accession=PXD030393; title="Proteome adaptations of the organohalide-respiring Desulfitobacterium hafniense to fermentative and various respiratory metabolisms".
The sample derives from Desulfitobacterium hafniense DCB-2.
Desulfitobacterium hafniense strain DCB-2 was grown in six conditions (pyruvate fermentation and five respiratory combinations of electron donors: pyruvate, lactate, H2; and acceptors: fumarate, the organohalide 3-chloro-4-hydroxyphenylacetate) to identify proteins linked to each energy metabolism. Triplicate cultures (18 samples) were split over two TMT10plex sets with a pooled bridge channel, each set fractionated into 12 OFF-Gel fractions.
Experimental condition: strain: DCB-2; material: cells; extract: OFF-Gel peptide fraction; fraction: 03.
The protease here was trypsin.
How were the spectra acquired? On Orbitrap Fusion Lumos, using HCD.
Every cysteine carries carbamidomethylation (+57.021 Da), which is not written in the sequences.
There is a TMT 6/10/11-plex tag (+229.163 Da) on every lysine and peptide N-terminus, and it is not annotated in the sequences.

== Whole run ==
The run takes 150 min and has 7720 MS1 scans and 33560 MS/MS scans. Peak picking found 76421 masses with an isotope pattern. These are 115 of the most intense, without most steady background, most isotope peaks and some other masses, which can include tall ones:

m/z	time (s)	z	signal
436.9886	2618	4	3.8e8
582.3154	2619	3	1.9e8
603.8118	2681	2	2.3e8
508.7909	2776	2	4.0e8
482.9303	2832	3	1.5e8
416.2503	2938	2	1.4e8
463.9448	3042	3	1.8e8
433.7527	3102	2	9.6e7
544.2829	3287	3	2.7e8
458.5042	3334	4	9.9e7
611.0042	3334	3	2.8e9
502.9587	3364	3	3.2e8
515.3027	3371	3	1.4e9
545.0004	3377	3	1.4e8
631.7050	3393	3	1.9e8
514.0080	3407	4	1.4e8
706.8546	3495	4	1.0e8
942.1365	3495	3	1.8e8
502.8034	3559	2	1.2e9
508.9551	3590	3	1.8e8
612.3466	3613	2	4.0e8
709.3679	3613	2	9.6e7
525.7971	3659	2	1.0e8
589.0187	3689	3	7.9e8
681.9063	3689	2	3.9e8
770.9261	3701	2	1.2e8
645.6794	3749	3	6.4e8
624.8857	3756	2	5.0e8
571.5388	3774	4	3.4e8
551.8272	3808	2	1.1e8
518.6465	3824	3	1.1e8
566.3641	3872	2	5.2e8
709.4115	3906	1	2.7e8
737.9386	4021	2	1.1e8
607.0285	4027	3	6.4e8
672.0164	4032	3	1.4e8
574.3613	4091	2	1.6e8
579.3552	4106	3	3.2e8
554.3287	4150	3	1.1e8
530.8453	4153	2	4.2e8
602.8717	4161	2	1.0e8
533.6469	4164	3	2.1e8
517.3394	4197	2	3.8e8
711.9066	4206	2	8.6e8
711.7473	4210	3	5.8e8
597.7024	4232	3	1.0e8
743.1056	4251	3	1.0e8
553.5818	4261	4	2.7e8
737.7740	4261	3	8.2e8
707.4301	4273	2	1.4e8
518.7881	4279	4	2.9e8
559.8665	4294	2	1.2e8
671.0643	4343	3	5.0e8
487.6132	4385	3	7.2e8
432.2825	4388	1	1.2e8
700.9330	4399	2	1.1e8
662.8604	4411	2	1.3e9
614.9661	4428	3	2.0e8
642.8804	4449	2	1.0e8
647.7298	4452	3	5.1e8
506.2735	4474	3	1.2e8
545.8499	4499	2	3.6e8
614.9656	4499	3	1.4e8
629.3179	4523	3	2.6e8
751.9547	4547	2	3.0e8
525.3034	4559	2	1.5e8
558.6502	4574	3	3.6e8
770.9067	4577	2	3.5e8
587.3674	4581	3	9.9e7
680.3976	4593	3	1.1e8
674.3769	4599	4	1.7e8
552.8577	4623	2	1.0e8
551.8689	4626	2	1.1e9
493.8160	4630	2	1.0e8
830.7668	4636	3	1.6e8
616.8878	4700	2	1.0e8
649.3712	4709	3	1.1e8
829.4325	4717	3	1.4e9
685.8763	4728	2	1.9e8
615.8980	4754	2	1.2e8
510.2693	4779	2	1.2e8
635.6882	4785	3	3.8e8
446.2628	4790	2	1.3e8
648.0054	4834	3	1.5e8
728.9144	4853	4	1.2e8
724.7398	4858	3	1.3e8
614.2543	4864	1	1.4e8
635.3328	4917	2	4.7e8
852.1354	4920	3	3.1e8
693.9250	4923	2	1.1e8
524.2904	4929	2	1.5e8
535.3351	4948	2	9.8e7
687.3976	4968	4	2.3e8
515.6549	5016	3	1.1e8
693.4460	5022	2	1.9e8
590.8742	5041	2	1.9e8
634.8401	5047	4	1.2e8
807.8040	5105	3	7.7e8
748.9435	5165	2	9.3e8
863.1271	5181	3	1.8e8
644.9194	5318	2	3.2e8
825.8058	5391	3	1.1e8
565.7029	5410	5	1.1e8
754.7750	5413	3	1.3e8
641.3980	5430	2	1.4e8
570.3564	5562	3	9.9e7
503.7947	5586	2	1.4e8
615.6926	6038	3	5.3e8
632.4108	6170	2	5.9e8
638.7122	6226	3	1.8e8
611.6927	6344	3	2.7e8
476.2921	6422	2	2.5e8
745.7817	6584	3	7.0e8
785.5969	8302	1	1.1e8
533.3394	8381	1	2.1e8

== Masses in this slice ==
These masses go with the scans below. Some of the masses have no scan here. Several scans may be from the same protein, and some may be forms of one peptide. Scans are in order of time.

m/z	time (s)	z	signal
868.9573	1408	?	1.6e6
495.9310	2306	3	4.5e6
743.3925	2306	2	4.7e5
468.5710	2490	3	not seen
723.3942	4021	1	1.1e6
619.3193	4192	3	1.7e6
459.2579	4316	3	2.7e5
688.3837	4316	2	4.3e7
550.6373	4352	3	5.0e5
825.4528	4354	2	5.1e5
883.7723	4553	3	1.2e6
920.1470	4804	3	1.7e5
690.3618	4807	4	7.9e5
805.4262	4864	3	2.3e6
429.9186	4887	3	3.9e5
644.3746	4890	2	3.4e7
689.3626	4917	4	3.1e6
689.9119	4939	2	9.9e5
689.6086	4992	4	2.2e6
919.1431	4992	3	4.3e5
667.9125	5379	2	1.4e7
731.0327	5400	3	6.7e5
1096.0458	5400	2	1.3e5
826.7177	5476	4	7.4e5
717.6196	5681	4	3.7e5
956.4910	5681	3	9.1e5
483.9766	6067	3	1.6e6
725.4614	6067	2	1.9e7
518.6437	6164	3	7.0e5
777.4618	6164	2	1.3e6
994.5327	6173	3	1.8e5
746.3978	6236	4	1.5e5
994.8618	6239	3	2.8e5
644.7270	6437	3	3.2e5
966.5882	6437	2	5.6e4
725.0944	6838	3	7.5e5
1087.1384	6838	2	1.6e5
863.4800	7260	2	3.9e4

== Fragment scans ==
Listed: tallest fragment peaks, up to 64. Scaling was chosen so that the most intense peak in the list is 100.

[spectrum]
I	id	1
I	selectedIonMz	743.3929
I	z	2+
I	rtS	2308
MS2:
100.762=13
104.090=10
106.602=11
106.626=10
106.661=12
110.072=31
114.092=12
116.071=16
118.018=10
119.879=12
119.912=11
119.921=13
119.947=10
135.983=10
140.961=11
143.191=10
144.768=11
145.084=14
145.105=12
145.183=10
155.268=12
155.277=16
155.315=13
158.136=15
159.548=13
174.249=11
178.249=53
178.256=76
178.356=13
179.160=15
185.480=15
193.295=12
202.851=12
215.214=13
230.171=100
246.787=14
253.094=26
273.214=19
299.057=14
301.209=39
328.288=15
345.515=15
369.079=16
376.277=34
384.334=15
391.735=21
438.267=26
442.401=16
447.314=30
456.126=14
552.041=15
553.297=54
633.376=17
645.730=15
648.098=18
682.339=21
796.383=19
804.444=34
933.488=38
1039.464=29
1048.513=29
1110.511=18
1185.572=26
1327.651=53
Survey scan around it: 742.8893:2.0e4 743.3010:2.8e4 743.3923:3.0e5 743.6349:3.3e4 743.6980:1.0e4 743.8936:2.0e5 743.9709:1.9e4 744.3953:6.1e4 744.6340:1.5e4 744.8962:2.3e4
Assignment: AHDENNEAK (0.99)
Peak labels: y(1) (376.277), y(2) (447.314), y(5) (804.444), y(6) (933.488), y(7) (1048.513), y(8) (1185.572), b(1) (301.209), b(2) (438.267), b(3) (553.297), b(4) (682.339), b(5) (796.383), b(7) (1039.464), b(8) (1110.511), a(1) (273.214), Imm-H (110.072), cleaved tag (230.171)

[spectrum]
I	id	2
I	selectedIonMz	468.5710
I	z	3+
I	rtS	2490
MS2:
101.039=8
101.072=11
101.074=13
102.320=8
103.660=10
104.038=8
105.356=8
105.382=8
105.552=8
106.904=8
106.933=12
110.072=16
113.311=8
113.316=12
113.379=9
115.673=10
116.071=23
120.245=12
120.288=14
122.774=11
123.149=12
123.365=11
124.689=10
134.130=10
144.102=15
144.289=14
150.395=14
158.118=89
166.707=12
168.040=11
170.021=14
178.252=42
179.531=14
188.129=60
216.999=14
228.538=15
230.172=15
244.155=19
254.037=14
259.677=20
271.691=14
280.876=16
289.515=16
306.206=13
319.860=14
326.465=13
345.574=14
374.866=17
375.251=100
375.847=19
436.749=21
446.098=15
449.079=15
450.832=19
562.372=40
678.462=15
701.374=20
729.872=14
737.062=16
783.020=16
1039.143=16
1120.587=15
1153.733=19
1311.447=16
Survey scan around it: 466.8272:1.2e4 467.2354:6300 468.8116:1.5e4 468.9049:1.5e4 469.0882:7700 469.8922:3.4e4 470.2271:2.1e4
Assignment: none found

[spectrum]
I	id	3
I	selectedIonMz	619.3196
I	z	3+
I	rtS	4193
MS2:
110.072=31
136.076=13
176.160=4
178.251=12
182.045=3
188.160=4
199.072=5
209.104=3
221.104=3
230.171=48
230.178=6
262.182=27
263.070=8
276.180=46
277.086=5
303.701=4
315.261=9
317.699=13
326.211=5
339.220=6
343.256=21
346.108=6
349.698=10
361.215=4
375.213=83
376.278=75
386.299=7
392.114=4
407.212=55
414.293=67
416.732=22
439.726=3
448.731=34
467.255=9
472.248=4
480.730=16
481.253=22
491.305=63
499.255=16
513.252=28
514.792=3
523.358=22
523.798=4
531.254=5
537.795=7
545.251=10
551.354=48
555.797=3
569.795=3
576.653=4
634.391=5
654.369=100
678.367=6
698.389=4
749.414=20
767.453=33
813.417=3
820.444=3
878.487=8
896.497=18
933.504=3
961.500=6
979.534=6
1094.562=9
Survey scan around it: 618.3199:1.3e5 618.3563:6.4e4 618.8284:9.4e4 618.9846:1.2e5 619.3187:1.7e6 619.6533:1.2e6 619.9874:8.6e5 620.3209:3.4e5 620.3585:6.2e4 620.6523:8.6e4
Assignment: LAHM(+15.99)DM(+15.99)ELYDK (0.99)
Peak labels: y(1) (376.278), y(2) (491.305), y(3) (654.369), y(4) (767.453), y(5) (896.497), b(1) (343.256), b(2) (414.293), b(3) (551.354), b(3)^2 (276.180), b(4) (698.389), b(4)^2 (349.698), b(5) (813.417), b(5)^2 (407.212), b(6)^2 (480.730), b(7)^2 (545.251), y(5)-H2O (878.487), y(6)-CH4SO (979.534), y(7)-CH4SO (1094.562), b(4)-CH4SO (634.391), b(5)-CH4SO (749.414), a(1) (315.261), a(2) (386.299), a(3) (523.358), internal AH (209.104), internal M(+15.99)D (263.070), internal M(+15.99)E (277.086), internal DM(+15.99)E (392.114), Imm-H (110.072), Imm-Y (136.076), cleaved tag (230.171)

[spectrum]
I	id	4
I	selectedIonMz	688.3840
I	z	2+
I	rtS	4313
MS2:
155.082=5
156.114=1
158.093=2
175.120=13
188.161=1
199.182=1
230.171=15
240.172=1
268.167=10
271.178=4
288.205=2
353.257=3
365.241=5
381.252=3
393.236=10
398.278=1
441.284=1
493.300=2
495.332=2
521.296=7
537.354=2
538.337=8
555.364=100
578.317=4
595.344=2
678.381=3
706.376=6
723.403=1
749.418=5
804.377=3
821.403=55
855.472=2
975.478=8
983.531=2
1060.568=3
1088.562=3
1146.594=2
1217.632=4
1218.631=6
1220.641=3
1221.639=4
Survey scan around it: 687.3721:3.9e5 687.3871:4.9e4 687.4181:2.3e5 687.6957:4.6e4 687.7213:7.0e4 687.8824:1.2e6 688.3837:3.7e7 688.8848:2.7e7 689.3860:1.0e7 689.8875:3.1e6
Assignment: YQGQDPGLLR (0.99)
Peak labels: y(1) (175.120), y(2) (288.205), y(5) (555.364), y(8) (855.472), y(9) (983.531), b(1) (393.236), b(2) (521.296), b(3) (578.317), b(4) (706.376), b(5) (821.403), b(7) (975.478), b(8) (1088.562), y(1)-NH3 (158.093), y(2)-NH3 (271.178), y(4)-NH3 (441.284), y(5)-NH3 (538.337), b(5)-NH3 (804.377), a(1) (365.241), a(2) (493.300), a(4) (678.381), a(8) (1060.568), internal PG (155.082), internal PGL (268.167), internal PGLL (381.252), cleaved tag (230.171)

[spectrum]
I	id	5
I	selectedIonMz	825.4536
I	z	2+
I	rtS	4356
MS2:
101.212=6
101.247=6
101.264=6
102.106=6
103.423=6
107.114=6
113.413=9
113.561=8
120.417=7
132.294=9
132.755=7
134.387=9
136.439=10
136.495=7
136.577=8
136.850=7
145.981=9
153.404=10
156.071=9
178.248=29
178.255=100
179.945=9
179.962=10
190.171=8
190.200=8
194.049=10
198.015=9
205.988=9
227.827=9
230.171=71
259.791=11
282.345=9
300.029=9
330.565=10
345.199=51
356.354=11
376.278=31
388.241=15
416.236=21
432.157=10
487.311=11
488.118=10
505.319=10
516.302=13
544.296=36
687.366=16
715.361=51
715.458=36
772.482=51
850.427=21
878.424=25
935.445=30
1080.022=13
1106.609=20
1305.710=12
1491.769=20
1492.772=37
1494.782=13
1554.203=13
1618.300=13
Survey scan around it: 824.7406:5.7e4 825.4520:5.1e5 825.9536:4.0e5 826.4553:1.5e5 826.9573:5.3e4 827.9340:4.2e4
Assignment: DAQGNYGPLEK (0.99)
Peak labels: y(1) (376.278), y(2) (505.319), y(4) (715.458), y(5) (772.482), y(8) (1106.609), y(10) (1305.710), b(1) (345.199), b(2) (416.236), b(3) (544.296), b(5) (715.361), b(6) (878.424), b(7) (935.445), y(2)-H2O (487.311), a(2) (388.241), a(3) (516.302), a(5) (687.366), a(6) (850.427), cleaved tag (230.171)

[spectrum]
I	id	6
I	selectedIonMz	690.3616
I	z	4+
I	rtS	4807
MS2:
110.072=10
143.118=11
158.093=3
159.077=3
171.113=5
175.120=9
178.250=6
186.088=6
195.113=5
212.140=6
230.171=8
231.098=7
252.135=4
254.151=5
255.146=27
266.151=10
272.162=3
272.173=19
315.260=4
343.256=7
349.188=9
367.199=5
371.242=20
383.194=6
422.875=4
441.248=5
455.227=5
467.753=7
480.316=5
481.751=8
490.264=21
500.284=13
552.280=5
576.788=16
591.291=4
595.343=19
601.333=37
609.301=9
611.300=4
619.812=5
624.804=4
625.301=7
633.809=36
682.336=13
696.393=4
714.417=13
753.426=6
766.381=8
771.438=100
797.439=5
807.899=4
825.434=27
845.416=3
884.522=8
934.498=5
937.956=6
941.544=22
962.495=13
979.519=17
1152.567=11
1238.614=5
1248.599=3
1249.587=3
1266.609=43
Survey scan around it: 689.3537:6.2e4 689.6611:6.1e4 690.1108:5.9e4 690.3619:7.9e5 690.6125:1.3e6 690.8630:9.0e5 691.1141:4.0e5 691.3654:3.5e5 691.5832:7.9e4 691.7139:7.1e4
Assignment: IHDTEHW(+3.99)NPPATGQGIGLTEVPR (0.90)
Peak labels: y(1) (175.120), y(2) (272.173), y(3) (371.242), y(4) (500.284), y(5) (601.333), y(6) (714.417), y(7) (771.438), y(8) (884.522), y(9) (941.544), b(1) (343.256), b(2) (480.316), b(3) (595.343), b(4) (696.393), b(5) (825.434), b(6) (962.495), b(6)^2 (481.751), b(7) (1152.567), b(7)^2 (576.788), b(8) (1266.609), b(8)^2 (633.809), b(8)^3 (422.875), b(9)^2 (682.336), b(9)^3 (455.227), b(11)^2 (766.381), b(13)^2 (845.416), b(15)^2 (937.956), y(1)-NH3 (158.093), y(2)-NH3 (255.146), y(7)-H2O (753.426), b(8)-H2O (1248.599), b(8)-NH3 (1249.587), b(8)-H2O^2 (624.804), b(8)-NH3^2 (625.301), b(12)-H2O^2 (807.899), a(1) (315.260), a(5) (797.439), a(6) (934.498), a(8) (1238.614), internal GI-CO (143.118), internal TG (159.077), internal GI (171.113), internal GQ (186.088), internal PP (195.113), internal TE (231.098), internal GLT-H2O (254.151), internal PPA (266.151), internal GLT (272.162), internal PPAT (367.199), internal PPATGQ (552.280), Imm-H (110.072), cleaved tag (230.171)

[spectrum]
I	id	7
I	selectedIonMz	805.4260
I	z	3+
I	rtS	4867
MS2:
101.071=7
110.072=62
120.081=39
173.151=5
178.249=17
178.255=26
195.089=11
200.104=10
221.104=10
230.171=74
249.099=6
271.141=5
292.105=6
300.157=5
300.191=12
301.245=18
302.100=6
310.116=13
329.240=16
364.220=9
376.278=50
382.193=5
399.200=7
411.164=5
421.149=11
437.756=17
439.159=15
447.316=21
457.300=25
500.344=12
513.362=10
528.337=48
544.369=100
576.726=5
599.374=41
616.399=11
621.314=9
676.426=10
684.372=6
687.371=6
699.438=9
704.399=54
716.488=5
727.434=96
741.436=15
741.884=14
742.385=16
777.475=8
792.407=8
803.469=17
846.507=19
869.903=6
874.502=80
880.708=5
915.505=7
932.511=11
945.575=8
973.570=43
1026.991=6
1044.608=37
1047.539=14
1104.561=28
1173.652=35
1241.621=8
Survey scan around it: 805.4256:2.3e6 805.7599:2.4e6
Assignment: VQAAQFVAEHGDQ(+0.98)VCPAK (0.99)
Peak labels: y(1) (376.278), y(2) (447.316), y(3) (544.369), y(4) (704.399), y(5) (803.469), y(6) (932.511), y(7) (1047.539), y(8) (1104.561), y(9) (1241.621), y(9)^2 (621.314), b(1) (329.240), b(2) (457.300), b(3) (528.337), b(4) (599.374), b(5) (727.434), b(6) (874.502), b(7) (973.570), b(8) (1044.608), b(9) (1173.652), b(11)^2 (684.372), b(12)^2 (741.884), y(4)-NH3 (687.371), a(1) (301.245), a(3) (500.344), a(5) (699.438), a(6) (846.507), a(7) (945.575), internal HG (195.089), internal QA (200.104), internal QAA (271.141), internal VAE (300.157), internal GDQ(+0.98) (302.100), internal HGD (310.116), internal QAAQ (399.200), internal EHGD (439.159), Imm-Q (101.071), Imm-H (110.072), Imm-F (120.081), cleaved tag (230.171), b(12)^2+i (742.385)

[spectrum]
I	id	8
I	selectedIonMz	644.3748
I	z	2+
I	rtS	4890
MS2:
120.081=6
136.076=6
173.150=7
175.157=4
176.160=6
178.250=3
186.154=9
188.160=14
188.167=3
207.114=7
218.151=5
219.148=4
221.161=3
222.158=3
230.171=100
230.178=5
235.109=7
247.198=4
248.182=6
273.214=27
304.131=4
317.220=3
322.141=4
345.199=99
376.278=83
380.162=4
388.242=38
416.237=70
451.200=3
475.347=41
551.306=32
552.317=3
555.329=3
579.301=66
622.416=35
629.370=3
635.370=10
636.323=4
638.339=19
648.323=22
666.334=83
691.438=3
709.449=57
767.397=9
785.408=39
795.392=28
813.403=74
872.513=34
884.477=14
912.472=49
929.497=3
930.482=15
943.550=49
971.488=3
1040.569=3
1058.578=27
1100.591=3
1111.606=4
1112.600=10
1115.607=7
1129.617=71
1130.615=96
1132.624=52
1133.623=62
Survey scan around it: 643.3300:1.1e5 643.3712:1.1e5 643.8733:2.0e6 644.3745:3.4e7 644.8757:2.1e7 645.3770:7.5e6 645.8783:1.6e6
Assignment: DAYSFVK (0.99)
Peak labels: y(1) (376.278), y(2) (475.347), y(3) (622.416), y(4) (709.449), y(5) (872.513), y(6) (943.550), b(1) (345.199), b(2) (416.237), b(3) (579.301), b(4) (666.334), b(5) (813.403), b(6) (912.472), y(4)-H2O (691.438), b(4)-H2O (648.323), b(5)-H2O (795.392), a(2) (388.242), a(3) (551.306), a(4) (638.339), a(5) (785.408), a(6) (884.477), parent-H2O^2 (635.370), internal AY-CO (207.114), internal AY (235.109), internal AYS-H2O (304.131), internal AYS (322.141), Imm-F (120.081), Imm-Y (136.076), cleaved tag (230.171)

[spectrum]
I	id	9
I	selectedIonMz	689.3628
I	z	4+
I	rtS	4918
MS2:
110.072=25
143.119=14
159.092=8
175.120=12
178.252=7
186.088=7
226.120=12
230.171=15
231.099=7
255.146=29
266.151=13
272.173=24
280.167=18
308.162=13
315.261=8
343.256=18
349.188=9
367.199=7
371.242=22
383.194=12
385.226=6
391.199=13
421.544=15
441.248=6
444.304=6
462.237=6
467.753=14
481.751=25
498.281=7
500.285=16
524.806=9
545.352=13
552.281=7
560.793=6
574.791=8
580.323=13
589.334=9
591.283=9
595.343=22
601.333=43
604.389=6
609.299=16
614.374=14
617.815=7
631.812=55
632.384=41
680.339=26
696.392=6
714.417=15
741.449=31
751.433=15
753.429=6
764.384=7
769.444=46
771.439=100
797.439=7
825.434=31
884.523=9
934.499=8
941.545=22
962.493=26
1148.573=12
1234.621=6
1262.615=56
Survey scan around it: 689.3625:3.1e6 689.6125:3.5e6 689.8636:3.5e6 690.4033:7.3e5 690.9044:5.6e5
Against scan 6, the neutral mass is about 4.00 Da lighter. Recurring here: that scan's y(2), y(3), y(4), y(5), y(6), y(7), y(8) and y(9). Shifted by that mass, divided by the ion's charge: scan 6's b(7) to 1148.573, b(7)^2 to 574.791, b(8) to 1262.615, b(8)^2 to 631.812, b(8)^3 to 421.544.
Assignment: IHDTEHWNPPATGQGIGLTEVPR (0.99)
Peak labels: y(1) (175.120), y(2) (272.173), y(3) (371.242), y(4) (500.285), y(5) (601.333), y(6) (714.417), y(7) (771.439), y(8) (884.523), y(9) (941.545), b(1) (343.256), b(3) (595.343), b(4) (696.392), b(5) (825.434), b(6) (962.493), b(6)^2 (481.751), b(7) (1148.573), b(7)^2 (574.791), b(8) (1262.615), b(8)^2 (631.812), b(8)^3 (421.544), b(9)^2 (680.339), b(11)^2 (764.384), y(2)-NH3 (255.146), y(7)-H2O (753.429), a(1) (315.261), a(5) (797.439), a(6) (934.499), a(8) (1234.621), internal GQ (186.088), internal TE (231.099), internal PPA (266.151), internal PPAT (367.199), internal PPATGQ (552.281), Imm-H (110.072), Imm-W (159.092), cleaved tag (230.171)

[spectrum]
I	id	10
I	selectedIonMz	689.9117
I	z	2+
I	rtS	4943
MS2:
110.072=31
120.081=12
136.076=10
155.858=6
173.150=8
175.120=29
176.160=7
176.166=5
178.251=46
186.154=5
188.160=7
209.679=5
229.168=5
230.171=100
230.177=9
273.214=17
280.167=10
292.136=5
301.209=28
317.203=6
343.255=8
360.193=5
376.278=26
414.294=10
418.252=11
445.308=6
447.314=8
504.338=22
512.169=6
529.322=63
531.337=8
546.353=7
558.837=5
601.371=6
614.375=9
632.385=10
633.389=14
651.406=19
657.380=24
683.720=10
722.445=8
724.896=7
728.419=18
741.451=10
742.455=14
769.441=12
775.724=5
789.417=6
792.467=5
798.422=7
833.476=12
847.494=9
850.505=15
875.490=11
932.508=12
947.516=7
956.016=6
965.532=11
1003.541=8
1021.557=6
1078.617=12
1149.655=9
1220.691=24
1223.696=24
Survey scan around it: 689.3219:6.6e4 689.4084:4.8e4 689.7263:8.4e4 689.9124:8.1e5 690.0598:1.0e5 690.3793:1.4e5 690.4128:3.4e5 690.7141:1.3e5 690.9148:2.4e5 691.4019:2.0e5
Assignment: ALDQAFGAK (0.99)
Peak labels: y(1) (376.278), y(2) (447.314), y(3) (504.338), y(4) (651.406), y(5) (722.445), y(6) (850.505), y(7) (965.532), y(8) (1078.617), b(1) (301.209), b(2) (414.294), b(3) (529.322), b(4) (657.380), b(5) (728.419), b(6) (875.490), b(7) (932.508), b(8) (1003.541), y(6)-NH3 (833.476), y(7)-H2O (947.516), a(1) (273.214), a(6) (847.494), Imm-F (120.081), cleaved tag (230.171)

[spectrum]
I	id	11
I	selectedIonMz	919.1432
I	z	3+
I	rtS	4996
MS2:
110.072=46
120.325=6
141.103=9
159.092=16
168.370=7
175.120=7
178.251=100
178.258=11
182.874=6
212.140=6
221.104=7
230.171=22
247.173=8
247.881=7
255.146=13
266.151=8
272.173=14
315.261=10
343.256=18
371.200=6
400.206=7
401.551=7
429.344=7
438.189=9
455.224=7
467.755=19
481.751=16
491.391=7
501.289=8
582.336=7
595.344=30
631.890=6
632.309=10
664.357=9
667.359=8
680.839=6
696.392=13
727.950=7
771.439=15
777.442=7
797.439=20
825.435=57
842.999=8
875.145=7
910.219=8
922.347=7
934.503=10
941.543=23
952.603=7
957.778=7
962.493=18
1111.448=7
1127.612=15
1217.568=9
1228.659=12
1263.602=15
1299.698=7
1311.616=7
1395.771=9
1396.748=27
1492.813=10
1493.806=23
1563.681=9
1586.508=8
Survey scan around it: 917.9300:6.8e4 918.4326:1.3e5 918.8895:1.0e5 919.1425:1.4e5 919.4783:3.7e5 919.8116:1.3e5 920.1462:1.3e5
Compared with scan 9, this peptide measures about 0.99 Da heavier. Recurring here: that scan's b(4), b(5), b(6), b(6)^2, y(1), y(2), y(7) and y(9).
Assignment: IHDTEHWNPPATGQ(+0.98)GIGLTEVPR (0.95)
Peak labels: y(1) (175.120), y(2) (272.173), y(7) (771.439), y(9) (941.543), y(11) (1127.612), y(12) (1228.659), y(13) (1299.698), y(14) (1396.748), y(15) (1493.806), b(1) (343.256), b(3) (595.344), b(4) (696.392), b(5) (825.435), b(6) (962.493), b(6)^2 (481.751), y(2)-NH3 (255.146), a(1) (315.261), a(5) (797.439), a(6) (934.503), internal PPA (266.151), internal HWN (438.189), Imm-H (110.072), Imm-W (159.092), cleaved tag (230.171)

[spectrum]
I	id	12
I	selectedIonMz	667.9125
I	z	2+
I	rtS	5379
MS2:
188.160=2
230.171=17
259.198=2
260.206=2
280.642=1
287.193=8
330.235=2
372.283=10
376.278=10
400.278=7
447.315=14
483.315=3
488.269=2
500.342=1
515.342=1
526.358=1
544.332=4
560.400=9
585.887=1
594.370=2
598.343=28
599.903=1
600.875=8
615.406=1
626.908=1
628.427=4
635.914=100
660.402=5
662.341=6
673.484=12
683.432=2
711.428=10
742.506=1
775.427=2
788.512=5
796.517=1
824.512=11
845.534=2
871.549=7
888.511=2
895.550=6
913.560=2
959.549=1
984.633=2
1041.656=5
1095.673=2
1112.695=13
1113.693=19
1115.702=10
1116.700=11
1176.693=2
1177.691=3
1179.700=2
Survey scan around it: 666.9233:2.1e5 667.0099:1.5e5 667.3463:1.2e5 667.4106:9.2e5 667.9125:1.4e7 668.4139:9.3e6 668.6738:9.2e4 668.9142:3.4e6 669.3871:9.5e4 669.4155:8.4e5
Assignment: GLM(+15.99)DIIAK (0.99)
Peak labels: y(1) (376.278), y(2) (447.315), y(3) (560.400), y(4) (673.484), y(5) (788.512), b(1) (287.193), b(2) (400.278), b(4) (662.341), b(5) (775.427), b(6) (888.511), b(7) (959.549), y(6)-CH4SO (871.549), y(7)-CH4SO (984.633), b(3)-CH4SO (483.315), b(4)-CH4SO (598.343), b(5)-CH4SO (711.428), b(6)-CH4SO (824.512), b(7)-CH4SO (895.550), a(1) (259.198), a(2) (372.283), parent-CH4SO^2 (635.914), cleaved tag (230.171)

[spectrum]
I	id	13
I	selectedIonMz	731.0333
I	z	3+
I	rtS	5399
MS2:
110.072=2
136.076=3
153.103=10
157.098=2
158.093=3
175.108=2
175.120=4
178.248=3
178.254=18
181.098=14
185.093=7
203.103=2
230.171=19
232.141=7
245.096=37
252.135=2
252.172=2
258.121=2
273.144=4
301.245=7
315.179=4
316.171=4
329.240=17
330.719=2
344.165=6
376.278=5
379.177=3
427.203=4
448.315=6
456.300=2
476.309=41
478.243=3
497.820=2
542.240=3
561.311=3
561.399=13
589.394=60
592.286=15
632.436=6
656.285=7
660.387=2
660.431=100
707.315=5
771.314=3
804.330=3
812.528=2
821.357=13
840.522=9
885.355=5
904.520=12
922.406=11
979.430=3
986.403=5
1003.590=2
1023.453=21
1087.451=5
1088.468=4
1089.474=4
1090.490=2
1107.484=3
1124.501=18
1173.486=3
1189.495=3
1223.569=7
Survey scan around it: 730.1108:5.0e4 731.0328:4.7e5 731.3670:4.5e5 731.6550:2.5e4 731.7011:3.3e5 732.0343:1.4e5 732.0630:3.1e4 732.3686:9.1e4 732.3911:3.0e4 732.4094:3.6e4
Assignment: VFIAPM(+15.99)VTTTNDNYM(+15.99)GR (0.99)
Peak labels: y(1) (175.120), y(2) (232.141), y(3) (379.177), y(4) (542.240), y(5) (656.285), y(6) (771.314), y(7) (885.355), y(8) (986.403), y(9) (1087.451), b(1) (329.240), b(2) (476.309), b(3) (589.394), b(4) (660.431), b(6) (904.520), b(7) (1003.590), y(1)-NH3 (158.093), y(3)-CH4SO (315.179), y(4)-CH4SO (478.243), y(5)-CH4SO (592.286), y(6)-CH4SO (707.315), y(7)-CH4SO (821.357), y(8)-CH4SO (922.406), y(9)-CH4SO (1023.453), y(10)-CH4SO (1124.501), y(11)-CH4SO (1223.569), b(6)-CH4SO (840.522), a(1) (301.245), a(2) (448.315), a(3) (561.399), a(4) (632.436), internal TT-CO (175.108), internal TT-H2O (185.093), internal TT (203.103), internal PM(+15.99) (245.096), internal PM(+15.99)V (344.165), Imm-Y (136.076), cleaved tag (230.171)

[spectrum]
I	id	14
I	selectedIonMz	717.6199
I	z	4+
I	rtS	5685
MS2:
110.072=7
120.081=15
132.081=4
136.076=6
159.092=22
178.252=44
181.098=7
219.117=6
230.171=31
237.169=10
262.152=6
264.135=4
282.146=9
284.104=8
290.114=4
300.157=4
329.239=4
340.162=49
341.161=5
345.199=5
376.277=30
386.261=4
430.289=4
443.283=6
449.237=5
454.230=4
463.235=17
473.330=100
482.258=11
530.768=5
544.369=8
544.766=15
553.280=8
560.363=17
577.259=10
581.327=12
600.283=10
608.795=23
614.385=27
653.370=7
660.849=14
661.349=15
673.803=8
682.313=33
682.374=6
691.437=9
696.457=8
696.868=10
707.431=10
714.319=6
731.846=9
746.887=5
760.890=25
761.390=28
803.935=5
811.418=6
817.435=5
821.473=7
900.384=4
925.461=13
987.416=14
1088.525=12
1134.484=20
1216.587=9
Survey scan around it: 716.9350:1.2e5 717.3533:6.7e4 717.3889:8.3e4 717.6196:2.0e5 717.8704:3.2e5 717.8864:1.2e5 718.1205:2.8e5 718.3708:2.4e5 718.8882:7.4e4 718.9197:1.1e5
Assignment: DHVTENYQM(+15.99)VVPTTWNFSPK (0.99)
Peak labels: y(1) (376.277), y(2) (473.330), y(2)^2 (237.169), y(3) (560.363), y(4) (707.431), y(5) (821.473), b(1) (345.199), b(2) (482.258), b(3) (581.327), b(4) (682.374), b(5) (811.418), b(6) (925.461), b(6)^2 (463.235), b(7) (1088.525), b(7)^2 (544.766), b(8) (1216.587), b(8)^2 (608.795), b(9)^2 (682.313), b(10)^2 (731.846), y(12)-H2O^2 (817.435), b(6)-H2O^2 (454.230), b(8)-NH3^2 (600.283), b(9)-NH3^2 (673.803), internal PTT-H2O (282.146), internal PTT (300.157), Imm-H (110.072), Imm-F (120.081), Imm-Y (136.076), Imm-W (159.092), cleaved tag (230.171)

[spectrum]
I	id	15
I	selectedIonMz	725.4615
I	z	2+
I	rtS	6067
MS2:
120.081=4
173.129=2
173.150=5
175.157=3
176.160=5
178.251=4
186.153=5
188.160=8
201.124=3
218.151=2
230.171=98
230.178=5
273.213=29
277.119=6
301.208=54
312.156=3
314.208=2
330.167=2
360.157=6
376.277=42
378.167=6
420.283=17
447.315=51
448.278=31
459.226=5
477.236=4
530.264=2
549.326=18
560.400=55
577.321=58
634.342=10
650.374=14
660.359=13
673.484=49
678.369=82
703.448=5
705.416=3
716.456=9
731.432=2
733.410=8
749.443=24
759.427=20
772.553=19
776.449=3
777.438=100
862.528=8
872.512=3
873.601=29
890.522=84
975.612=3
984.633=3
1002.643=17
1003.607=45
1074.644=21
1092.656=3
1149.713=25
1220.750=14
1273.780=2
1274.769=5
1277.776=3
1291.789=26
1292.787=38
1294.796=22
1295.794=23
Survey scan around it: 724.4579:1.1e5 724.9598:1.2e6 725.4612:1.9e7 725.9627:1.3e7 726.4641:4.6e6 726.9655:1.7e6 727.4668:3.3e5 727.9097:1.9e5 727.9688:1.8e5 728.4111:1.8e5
Assignment: AFETVILAK (0.99)
Peak labels: y(1) (376.277), y(2) (447.315), y(3) (560.400), y(4) (673.484), y(5) (772.553), y(6) (873.601), y(7) (1002.643), y(8) (1149.713), b(1) (301.208), b(2) (448.278), b(3) (577.321), b(4) (678.369), b(5) (777.438), b(6) (890.522), b(7) (1003.607), b(8) (1074.644), y(7)-H2O (984.633), b(4)-H2O (660.359), b(5)-H2O (759.427), b(6)-H2O (872.512), a(1) (273.213), a(2) (420.283), a(3) (549.326), a(4) (650.374), a(5) (749.443), a(6) (862.528), a(7) (975.612), parent-H2O^2 (716.456), internal TV-CO (173.129), internal TV (201.124), internal FE (277.119), internal ETV-H2O (312.156), internal TVI (314.208), internal ETV (330.167), internal FET-H2O (360.157), internal FET (378.167), internal FETV (477.236), Imm-F (120.081), cleaved tag (230.171)

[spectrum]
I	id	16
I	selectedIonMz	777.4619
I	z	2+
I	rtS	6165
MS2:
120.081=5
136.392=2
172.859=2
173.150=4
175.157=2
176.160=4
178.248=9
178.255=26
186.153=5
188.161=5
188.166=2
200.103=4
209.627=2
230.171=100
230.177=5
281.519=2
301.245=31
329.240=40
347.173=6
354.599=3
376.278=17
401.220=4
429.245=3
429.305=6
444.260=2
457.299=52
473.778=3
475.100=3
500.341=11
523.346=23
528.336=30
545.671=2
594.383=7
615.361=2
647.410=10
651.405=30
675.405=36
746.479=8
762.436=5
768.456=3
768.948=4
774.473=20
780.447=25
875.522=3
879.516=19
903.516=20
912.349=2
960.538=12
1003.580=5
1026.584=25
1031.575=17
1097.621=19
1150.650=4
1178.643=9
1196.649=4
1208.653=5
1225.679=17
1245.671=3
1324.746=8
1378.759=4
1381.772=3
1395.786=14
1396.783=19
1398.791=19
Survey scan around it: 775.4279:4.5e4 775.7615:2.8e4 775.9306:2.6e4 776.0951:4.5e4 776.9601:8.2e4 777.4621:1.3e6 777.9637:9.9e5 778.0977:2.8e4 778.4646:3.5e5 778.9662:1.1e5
Assignment: VQAFVEGAFK (0.99)
Peak labels: y(1) (376.278), y(2) (523.346), y(3) (594.383), y(4) (651.405), y(5) (780.447), y(6) (879.516), y(7) (1026.584), y(8) (1097.621), y(9) (1225.679), b(1) (329.240), b(2) (457.299), b(3) (528.336), b(4) (675.405), b(5) (774.473), b(6) (903.516), b(7) (960.538), b(8) (1031.575), b(9) (1178.643), y(5)-H2O (762.436), y(9)-NH3 (1208.653), a(1) (301.245), a(2) (429.305), a(3) (500.341), a(4) (647.410), a(5) (746.479), a(6) (875.522), a(8) (1003.580), a(9) (1150.650), parent-H2O^2 (768.456), parent-NH3^2 (768.948), internal QA (200.103), internal QAF (347.173), Imm-F (120.081), cleaved tag (230.171)

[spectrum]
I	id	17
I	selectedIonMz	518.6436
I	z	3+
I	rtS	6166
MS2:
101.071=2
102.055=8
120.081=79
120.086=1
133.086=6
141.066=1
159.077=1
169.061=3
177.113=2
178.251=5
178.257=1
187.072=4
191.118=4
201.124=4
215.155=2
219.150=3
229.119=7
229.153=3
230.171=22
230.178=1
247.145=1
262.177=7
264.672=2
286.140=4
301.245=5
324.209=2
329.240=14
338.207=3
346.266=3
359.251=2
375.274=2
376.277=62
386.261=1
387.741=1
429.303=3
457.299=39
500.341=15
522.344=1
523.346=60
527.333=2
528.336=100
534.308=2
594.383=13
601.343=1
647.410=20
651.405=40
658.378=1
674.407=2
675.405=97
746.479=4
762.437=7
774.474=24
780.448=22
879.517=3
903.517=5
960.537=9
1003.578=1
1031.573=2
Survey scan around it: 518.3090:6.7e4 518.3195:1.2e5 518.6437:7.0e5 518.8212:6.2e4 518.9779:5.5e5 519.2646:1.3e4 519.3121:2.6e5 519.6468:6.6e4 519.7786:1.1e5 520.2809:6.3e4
The same neutral mass as scan 16, in a different charge state and at about the same time. The peaks in common include scan 16's b(7), b(8), y(1), y(2), y(3), y(4), y(5) and y(6).
Assignment: VQAFVEGAFK (0.99)
Peak labels: y(1) (376.277), y(2) (523.346), y(2)^2 (262.177), y(3) (594.383), y(4) (651.405), y(5) (780.448), y(6) (879.517), b(1) (329.240), b(2) (457.299), b(3) (528.336), b(4) (675.405), b(5) (774.474), b(6) (903.517), b(7) (960.537), b(8) (1031.573), y(1)-NH3 (359.251), y(5)-H2O (762.437), b(4)-NH3 (658.378), a(1) (301.245), a(2) (429.303), a(3) (500.341), a(4) (647.410), a(5) (746.479), a(8) (1003.578), internal EG-CO (159.077), internal EG-H2O (169.061), internal EG (187.072), internal VE-CO (201.124), internal FV-CO (219.150), internal VE (229.119), internal FV (247.145), internal VEG (286.140), Imm-Q (101.071), Imm-E (102.055), Imm-F (120.081), cleaved tag (230.171)

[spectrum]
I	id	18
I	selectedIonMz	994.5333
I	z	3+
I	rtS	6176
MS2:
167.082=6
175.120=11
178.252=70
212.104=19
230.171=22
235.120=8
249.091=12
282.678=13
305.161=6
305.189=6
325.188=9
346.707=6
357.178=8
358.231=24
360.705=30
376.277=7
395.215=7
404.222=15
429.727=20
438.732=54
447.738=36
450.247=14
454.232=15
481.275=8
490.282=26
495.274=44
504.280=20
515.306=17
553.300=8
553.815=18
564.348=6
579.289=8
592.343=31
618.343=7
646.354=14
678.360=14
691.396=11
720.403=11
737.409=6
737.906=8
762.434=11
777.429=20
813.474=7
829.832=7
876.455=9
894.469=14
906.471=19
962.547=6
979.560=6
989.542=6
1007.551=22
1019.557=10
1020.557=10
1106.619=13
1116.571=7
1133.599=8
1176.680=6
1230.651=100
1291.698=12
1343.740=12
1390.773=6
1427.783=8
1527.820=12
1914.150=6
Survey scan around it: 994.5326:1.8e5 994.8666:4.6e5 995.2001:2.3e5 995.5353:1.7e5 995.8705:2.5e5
Assignment: QPHQSSIVAGGVTM(+15.99)LPNIEVVEQFR (0.99)
Peak labels: y(1) (175.120), y(3) (450.247), y(4) (579.289), y(5) (678.360), y(6) (777.429), y(7) (906.471), y(8) (1019.557), y(9) (1133.599), y(10) (1230.651), y(11) (1343.740), b(1) (358.231), b(3) (592.343), b(4) (720.403), b(4)^2 (360.705), b(5)^2 (404.222), b(6) (894.469), b(6)^2 (447.738), b(7) (1007.551), b(7)^2 (504.280), b(8) (1106.619), b(8)^2 (553.815), b(11) (1291.698), b(11)^2 (646.354), b(12) (1390.773), y(2)-NH3 (305.161), y(9)-NH3 (1116.571), y(13)-CH4SO (1527.820), b(5)-H2O^2 (395.215), b(6)-H2O^2 (438.732), b(7)-H2O (989.542), b(7)-H2O^2 (495.274), b(13)-H2O^2 (737.409), b(13)-NH3^2 (737.906), a(3) (564.348), a(7) (979.560), internal PN (212.104), internal PH (235.120), internal TM(+15.99) (249.091), internal LPN (325.188), internal NIE (357.178), internal PNIE (454.232), internal PNIEV (553.300), cleaved tag (230.171), y(8)+i (1020.557)

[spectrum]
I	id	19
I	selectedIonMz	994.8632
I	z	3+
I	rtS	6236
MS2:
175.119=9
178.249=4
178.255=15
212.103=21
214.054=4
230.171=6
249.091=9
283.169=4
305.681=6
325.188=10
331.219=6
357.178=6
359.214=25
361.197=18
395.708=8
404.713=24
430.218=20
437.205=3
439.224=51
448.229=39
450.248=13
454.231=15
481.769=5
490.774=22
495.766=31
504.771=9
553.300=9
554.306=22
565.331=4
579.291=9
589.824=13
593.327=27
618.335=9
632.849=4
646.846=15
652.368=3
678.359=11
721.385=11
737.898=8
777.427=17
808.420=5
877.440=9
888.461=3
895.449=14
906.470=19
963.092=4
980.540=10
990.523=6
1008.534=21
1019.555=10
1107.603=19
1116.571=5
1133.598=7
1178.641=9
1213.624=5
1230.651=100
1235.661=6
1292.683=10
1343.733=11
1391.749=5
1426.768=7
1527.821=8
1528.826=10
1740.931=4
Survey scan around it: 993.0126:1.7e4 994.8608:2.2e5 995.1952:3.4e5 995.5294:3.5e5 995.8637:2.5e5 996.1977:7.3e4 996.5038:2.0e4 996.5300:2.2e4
Compared with scan 18, the neutral mass is about 0.99 Da heavier. Shared peaks include that scan's y(4), y(5), y(6), y(7), y(8), y(9), y(10) and y(11). Moved by the same mass, divided by the ion's charge: that scan's b(1) to 359.214, b(3) to 593.327, b(4) to 721.385, b(4)^2 to 361.197, b(5)^2 to 404.713.
Assignment: Q(+0.98)PHQSSIVAGGVTM(+15.99)LPNIEVVEQFR (0.99)
Peak labels: y(1) (175.119), y(3) (450.248), y(4) (579.291), y(5) (678.359), y(6) (777.427), y(7) (906.470), y(8) (1019.555), y(9) (1133.598), y(10) (1230.651), y(11) (1343.733), b(1) (359.214), b(3) (593.327), b(4) (721.385), b(4)^2 (361.197), b(5) (808.420), b(5)^2 (404.713), b(6) (895.449), b(6)^2 (448.229), b(7) (1008.534), b(7)^2 (504.771), b(8) (1107.603), b(8)^2 (554.306), b(9) (1178.641), b(9)^2 (589.824), b(10) (1235.661), b(10)^2 (618.335), b(11) (1292.683), b(11)^2 (646.846), b(12) (1391.749), y(7)-H2O (888.461), y(9)-NH3 (1116.571), y(10)-NH3 (1213.624), y(12)-CH4SO (1426.768), y(13)-CH4SO (1527.821), y(16)-CH4SO (1740.931), b(5)-H2O^2 (395.708), b(6)-H2O (877.440), b(6)-H2O^2 (439.224), b(7)-H2O (990.523), b(7)-H2O^2 (495.766), b(13)-H2O^2 (737.898), a(1) (331.219), a(3) (565.331), a(7) (980.540), internal PN (212.103), internal TM(+15.99) (249.091), internal LPN (325.188), internal NIE (357.178), internal PNIE (454.231), internal PNIEV (553.300), internal PNIEVV (652.368), cleaved tag (230.171), y(13)-CH4SO+i (1528.826)

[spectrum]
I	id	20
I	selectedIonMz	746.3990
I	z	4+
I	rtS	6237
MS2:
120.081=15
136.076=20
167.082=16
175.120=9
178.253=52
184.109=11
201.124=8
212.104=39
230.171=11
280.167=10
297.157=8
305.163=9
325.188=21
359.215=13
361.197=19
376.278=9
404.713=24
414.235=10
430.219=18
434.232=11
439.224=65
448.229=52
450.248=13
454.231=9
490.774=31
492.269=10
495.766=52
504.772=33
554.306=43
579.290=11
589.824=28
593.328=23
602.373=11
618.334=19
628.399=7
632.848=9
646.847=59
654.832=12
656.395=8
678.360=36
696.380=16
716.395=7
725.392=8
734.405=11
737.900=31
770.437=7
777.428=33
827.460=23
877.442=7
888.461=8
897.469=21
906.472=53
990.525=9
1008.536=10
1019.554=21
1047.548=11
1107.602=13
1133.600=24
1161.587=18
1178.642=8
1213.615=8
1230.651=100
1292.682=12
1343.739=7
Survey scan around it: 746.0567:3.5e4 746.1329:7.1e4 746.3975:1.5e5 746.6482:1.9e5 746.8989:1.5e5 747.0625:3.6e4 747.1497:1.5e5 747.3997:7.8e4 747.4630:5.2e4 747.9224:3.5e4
Same neutral mass as scan 19, at another charge and at about the same time. Recurring here: scan 19's y(4), y(5), y(6), y(7), y(8), y(9), y(10) and y(11).
Assignment: Q(+0.98)PHQSSIVAGGVTM(+15.99)LPNIEVVEQFR (0.99)
Peak labels: y(1) (175.120), y(3) (450.248), y(4) (579.290), y(5) (678.360), y(6) (777.428), y(7) (906.472), y(8) (1019.554), y(9) (1133.600), y(10) (1230.651), y(11) (1343.739), b(1) (359.215), b(3) (593.328), b(4)^2 (361.197), b(5)^2 (404.713), b(6)^2 (448.229), b(7) (1008.536), b(7)^2 (504.772), b(8) (1107.602), b(8)^2 (554.306), b(9) (1178.642), b(9)^2 (589.824), b(10)^2 (618.334), b(11) (1292.682), b(11)^2 (646.847), b(12)^2 (696.380), y(2)-NH3 (305.163), y(7)-H2O (888.461), y(10)-NH3 (1213.615), b(6)-H2O (877.442), b(6)-H2O^2 (439.224), b(7)-H2O (990.525), b(7)-H2O^2 (495.766), b(13)-H2O^2 (737.900), internal PN-CO (184.109), internal SI (201.124), internal PN (212.104), internal LPN (325.188), internal PNIE (454.231), Imm-F (120.081), cleaved tag (230.171)

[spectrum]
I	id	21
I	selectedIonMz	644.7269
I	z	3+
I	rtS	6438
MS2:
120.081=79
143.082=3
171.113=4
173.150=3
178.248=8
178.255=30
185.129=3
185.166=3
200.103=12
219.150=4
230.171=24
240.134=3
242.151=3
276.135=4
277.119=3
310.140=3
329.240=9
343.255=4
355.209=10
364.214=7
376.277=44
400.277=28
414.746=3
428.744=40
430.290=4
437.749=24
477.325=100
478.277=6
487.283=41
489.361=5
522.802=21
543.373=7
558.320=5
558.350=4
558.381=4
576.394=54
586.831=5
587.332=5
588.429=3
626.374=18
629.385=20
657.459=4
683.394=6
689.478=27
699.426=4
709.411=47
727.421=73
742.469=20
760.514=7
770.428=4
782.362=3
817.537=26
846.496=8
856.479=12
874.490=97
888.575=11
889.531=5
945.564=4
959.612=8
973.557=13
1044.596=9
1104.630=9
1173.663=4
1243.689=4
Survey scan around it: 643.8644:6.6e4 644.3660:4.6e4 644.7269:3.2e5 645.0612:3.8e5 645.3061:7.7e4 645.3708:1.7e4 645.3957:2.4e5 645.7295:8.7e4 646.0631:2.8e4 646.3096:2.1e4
Assignment: VAPETFVAAGALVTK (0.99)
Peak labels: y(1) (376.277), y(2) (477.325), y(3) (576.394), y(4) (689.478), y(5) (760.514), y(6) (817.537), y(7) (888.575), y(8) (959.612), b(1) (329.240), b(2) (400.277), b(4) (626.374), b(5) (727.421), b(6) (874.490), b(7) (973.557), b(8) (1044.596), b(11) (1243.689), y(3)-H2O (558.381), b(5)-H2O (709.411), b(6)-H2O (856.479), a(5) (699.426), a(6) (846.496), a(7) (945.564), internal AA (143.082), internal VA (171.113), internal AL (185.129), internal AAG (200.103), internal VAA (242.151), Imm-F (120.081), cleaved tag (230.171)

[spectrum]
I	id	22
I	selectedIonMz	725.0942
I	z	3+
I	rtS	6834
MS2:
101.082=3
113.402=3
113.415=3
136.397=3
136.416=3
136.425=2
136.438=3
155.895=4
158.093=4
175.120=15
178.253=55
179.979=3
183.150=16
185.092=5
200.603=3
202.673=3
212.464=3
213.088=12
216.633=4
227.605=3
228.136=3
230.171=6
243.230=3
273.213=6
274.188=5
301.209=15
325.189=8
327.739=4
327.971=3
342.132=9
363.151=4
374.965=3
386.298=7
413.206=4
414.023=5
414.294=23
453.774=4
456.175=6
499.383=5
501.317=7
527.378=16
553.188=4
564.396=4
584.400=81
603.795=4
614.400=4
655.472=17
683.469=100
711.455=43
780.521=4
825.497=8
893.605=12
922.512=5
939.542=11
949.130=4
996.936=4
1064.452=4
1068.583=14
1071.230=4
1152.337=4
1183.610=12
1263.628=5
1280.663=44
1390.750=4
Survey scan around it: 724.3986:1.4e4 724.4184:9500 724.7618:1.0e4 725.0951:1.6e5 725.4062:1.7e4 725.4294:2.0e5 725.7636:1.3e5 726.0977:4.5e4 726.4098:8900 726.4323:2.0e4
Assignment: ALIGVPIPDENNPINIVR (0.99)
Peak labels: y(1) (175.120), y(2) (274.188), y(4) (501.317), y(5) (614.400), y(6) (711.455), y(7) (825.497), y(8) (939.542), y(9) (1068.583), y(10) (1183.610), y(11) (1280.663), b(1) (301.209), b(2) (414.294), b(3) (527.378), b(4) (584.400), b(5) (683.469), b(6) (780.521), b(7) (893.605), y(1)-NH3 (158.093), y(8)-NH3 (922.512), y(11)-NH3 (1263.628), a(1) (273.213), a(2) (386.298), a(3) (499.383), a(5) (655.472), internal PD-CO (185.092), internal PD (213.088), internal IN (228.136), internal NPI (325.189), internal PDE (342.132), internal PDEN (456.175), cleaved tag (230.171)

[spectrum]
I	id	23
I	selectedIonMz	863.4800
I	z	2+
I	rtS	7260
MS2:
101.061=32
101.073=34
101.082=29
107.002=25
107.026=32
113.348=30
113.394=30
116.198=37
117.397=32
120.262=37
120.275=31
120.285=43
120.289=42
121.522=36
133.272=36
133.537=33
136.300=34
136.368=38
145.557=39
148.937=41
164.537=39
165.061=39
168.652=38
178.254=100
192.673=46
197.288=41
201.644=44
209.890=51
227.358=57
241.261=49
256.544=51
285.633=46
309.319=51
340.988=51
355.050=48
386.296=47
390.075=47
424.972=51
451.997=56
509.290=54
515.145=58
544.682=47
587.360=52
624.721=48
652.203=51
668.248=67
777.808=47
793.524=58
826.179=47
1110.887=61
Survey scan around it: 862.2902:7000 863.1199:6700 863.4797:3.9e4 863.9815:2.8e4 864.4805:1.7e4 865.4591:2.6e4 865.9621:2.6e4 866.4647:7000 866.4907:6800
Assignment: unassigned

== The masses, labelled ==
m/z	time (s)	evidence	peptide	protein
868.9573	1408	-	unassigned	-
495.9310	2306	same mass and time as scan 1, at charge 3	AHDENNEAK	rpsQ
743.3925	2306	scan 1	AHDENNEAK	rpsQ
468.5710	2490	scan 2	unassigned	-
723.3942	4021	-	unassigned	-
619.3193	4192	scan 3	LAHM(+15.99)DM(+15.99)ELYDK	Radical SAM domain protein (B8FTU1)
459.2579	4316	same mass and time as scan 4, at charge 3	YQGQDPGLLR	Hydrogen:quinone oxidoreductase (B8FWF6)
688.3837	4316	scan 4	YQGQDPGLLR	Hydrogen:quinone oxidoreductase (B8FWF6)
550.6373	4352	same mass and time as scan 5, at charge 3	DAQGNYGPLEK	Hydrogen:quinone oxidoreductase (B8FWF6)
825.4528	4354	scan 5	DAQGNYGPLEK	Hydrogen:quinone oxidoreductase (B8FWF6)
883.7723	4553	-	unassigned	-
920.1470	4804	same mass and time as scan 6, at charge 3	IHDTEHW(+3.99)NPPATGQGIGLTEVPR	Hydrogen:quinone oxidoreductase (B8FWF6)
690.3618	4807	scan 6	IHDTEHW(+3.99)NPPATGQGIGLTEVPR	Hydrogen:quinone oxidoreductase (B8FWF6)
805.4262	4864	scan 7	VQAAQFVAEHGDQ(+0.98)VCPAK	Alkyl hydroperoxide reductase C (B8FTZ4)
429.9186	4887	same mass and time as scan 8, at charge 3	DAYSFVK	Hydrogen:quinone oxidoreductase (B8FWF6)
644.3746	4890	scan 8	DAYSFVK	Hydrogen:quinone oxidoreductase (B8FWF6)
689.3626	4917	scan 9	IHDTEHWNPPATGQGIGLTEVPR	Hydrogen:quinone oxidoreductase (B8FWF6)
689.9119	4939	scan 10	ALDQAFGAK	Hydrogen:quinone oxidoreductase (B8FWF6)
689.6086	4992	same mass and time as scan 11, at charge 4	IHDTEHWNPPATGQ(+0.98)GIGLTEVPR	Hydrogen:quinone oxidoreductase (B8FWF6)
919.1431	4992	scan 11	IHDTEHWNPPATGQ(+0.98)GIGLTEVPR	Hydrogen:quinone oxidoreductase (B8FWF6)
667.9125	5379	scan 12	GLM(+15.99)DIIAK	Hydrogen:quinone oxidoreductase (B8FWF6)
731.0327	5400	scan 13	VFIAPM(+15.99)VTTTNDNYM(+15.99)GR	UDP-3-O-(3-hydroxymyristoyl)-like protein (B8FWK5)
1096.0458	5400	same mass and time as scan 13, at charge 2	VFIAPM(+15.99)VTTTNDNYM(+15.99)GR	UDP-3-O-(3-hydroxymyristoyl)-like protein (B8FWK5)
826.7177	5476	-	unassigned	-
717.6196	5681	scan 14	DHVTENYQM(+15.99)VVPTTWNFSPK	Hydrogen:quinone oxidoreductase (B8FWF6)
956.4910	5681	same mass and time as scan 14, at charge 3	DHVTENYQM(+15.99)VVPTTWNFSPK	Hydrogen:quinone oxidoreductase (B8FWF6)
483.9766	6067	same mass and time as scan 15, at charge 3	AFETVILAK	Hydrogen:quinone oxidoreductase (B8FWF6)
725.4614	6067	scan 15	AFETVILAK	Hydrogen:quinone oxidoreductase (B8FWF6)
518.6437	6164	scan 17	VQAFVEGAFK	Alkyl hydroperoxide reductase C (B8FTZ4)
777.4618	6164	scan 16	VQAFVEGAFK	Alkyl hydroperoxide reductase C (B8FTZ4)
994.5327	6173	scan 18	QPHQSSIVAGGVTM(+15.99)LPNIEVVEQFR	Hydrogen:quinone oxidoreductase (B8FWF6)
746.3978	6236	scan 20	Q(+0.98)PHQSSIVAGGVTM(+15.99)LPNIEVVEQFR	Hydrogen:quinone oxidoreductase (B8FWF6)
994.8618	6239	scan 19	Q(+0.98)PHQSSIVAGGVTM(+15.99)LPNIEVVEQFR	Hydrogen:quinone oxidoreductase (B8FWF6)
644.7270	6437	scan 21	VAPETFVAAGALVTK	UDP-3-O-(3-hydroxymyristoyl)-like protein (B8FWK5)
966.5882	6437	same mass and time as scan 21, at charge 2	VAPETFVAAGALVTK	UDP-3-O-(3-hydroxymyristoyl)-like protein (B8FWK5)
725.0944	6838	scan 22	ALIGVPIPDENNPINIVR	Hydrogen:quinone oxidoreductase (B8FWF6)
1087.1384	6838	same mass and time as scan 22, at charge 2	ALIGVPIPDENNPINIVR	Hydrogen:quinone oxidoreductase (B8FWF6)
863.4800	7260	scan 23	unassigned	-

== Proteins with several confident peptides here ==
- Scans 4, 5, 6, 8, 9, 10, 11, 12, 14, 15, 18, 19, 20 and 22: 10 peptides of Hydrogen:quinone oxidoreductase (Dhaf_2742, B8FWF6). These scans cover residues 74-82, 124-133, 195-219, 329-335, 359-366, 381-389, 408-430 and 441-489 of its 518 residues.
- Scans 7, 16 and 17: 2 peptides of Alkyl hydroperoxide reductase C (Dhaf_0476, B8FTZ4). These scans cover residues 13-22 and 152-169 of its 187 residues.
- Scans 13 and 21: 2 peptides of UDP-3-O-(3-hydroxymyristoyl)-like protein (Dhaf_4502, B8FWK5). These scans cover residues 233-249 and 280-294 of its 322 residues.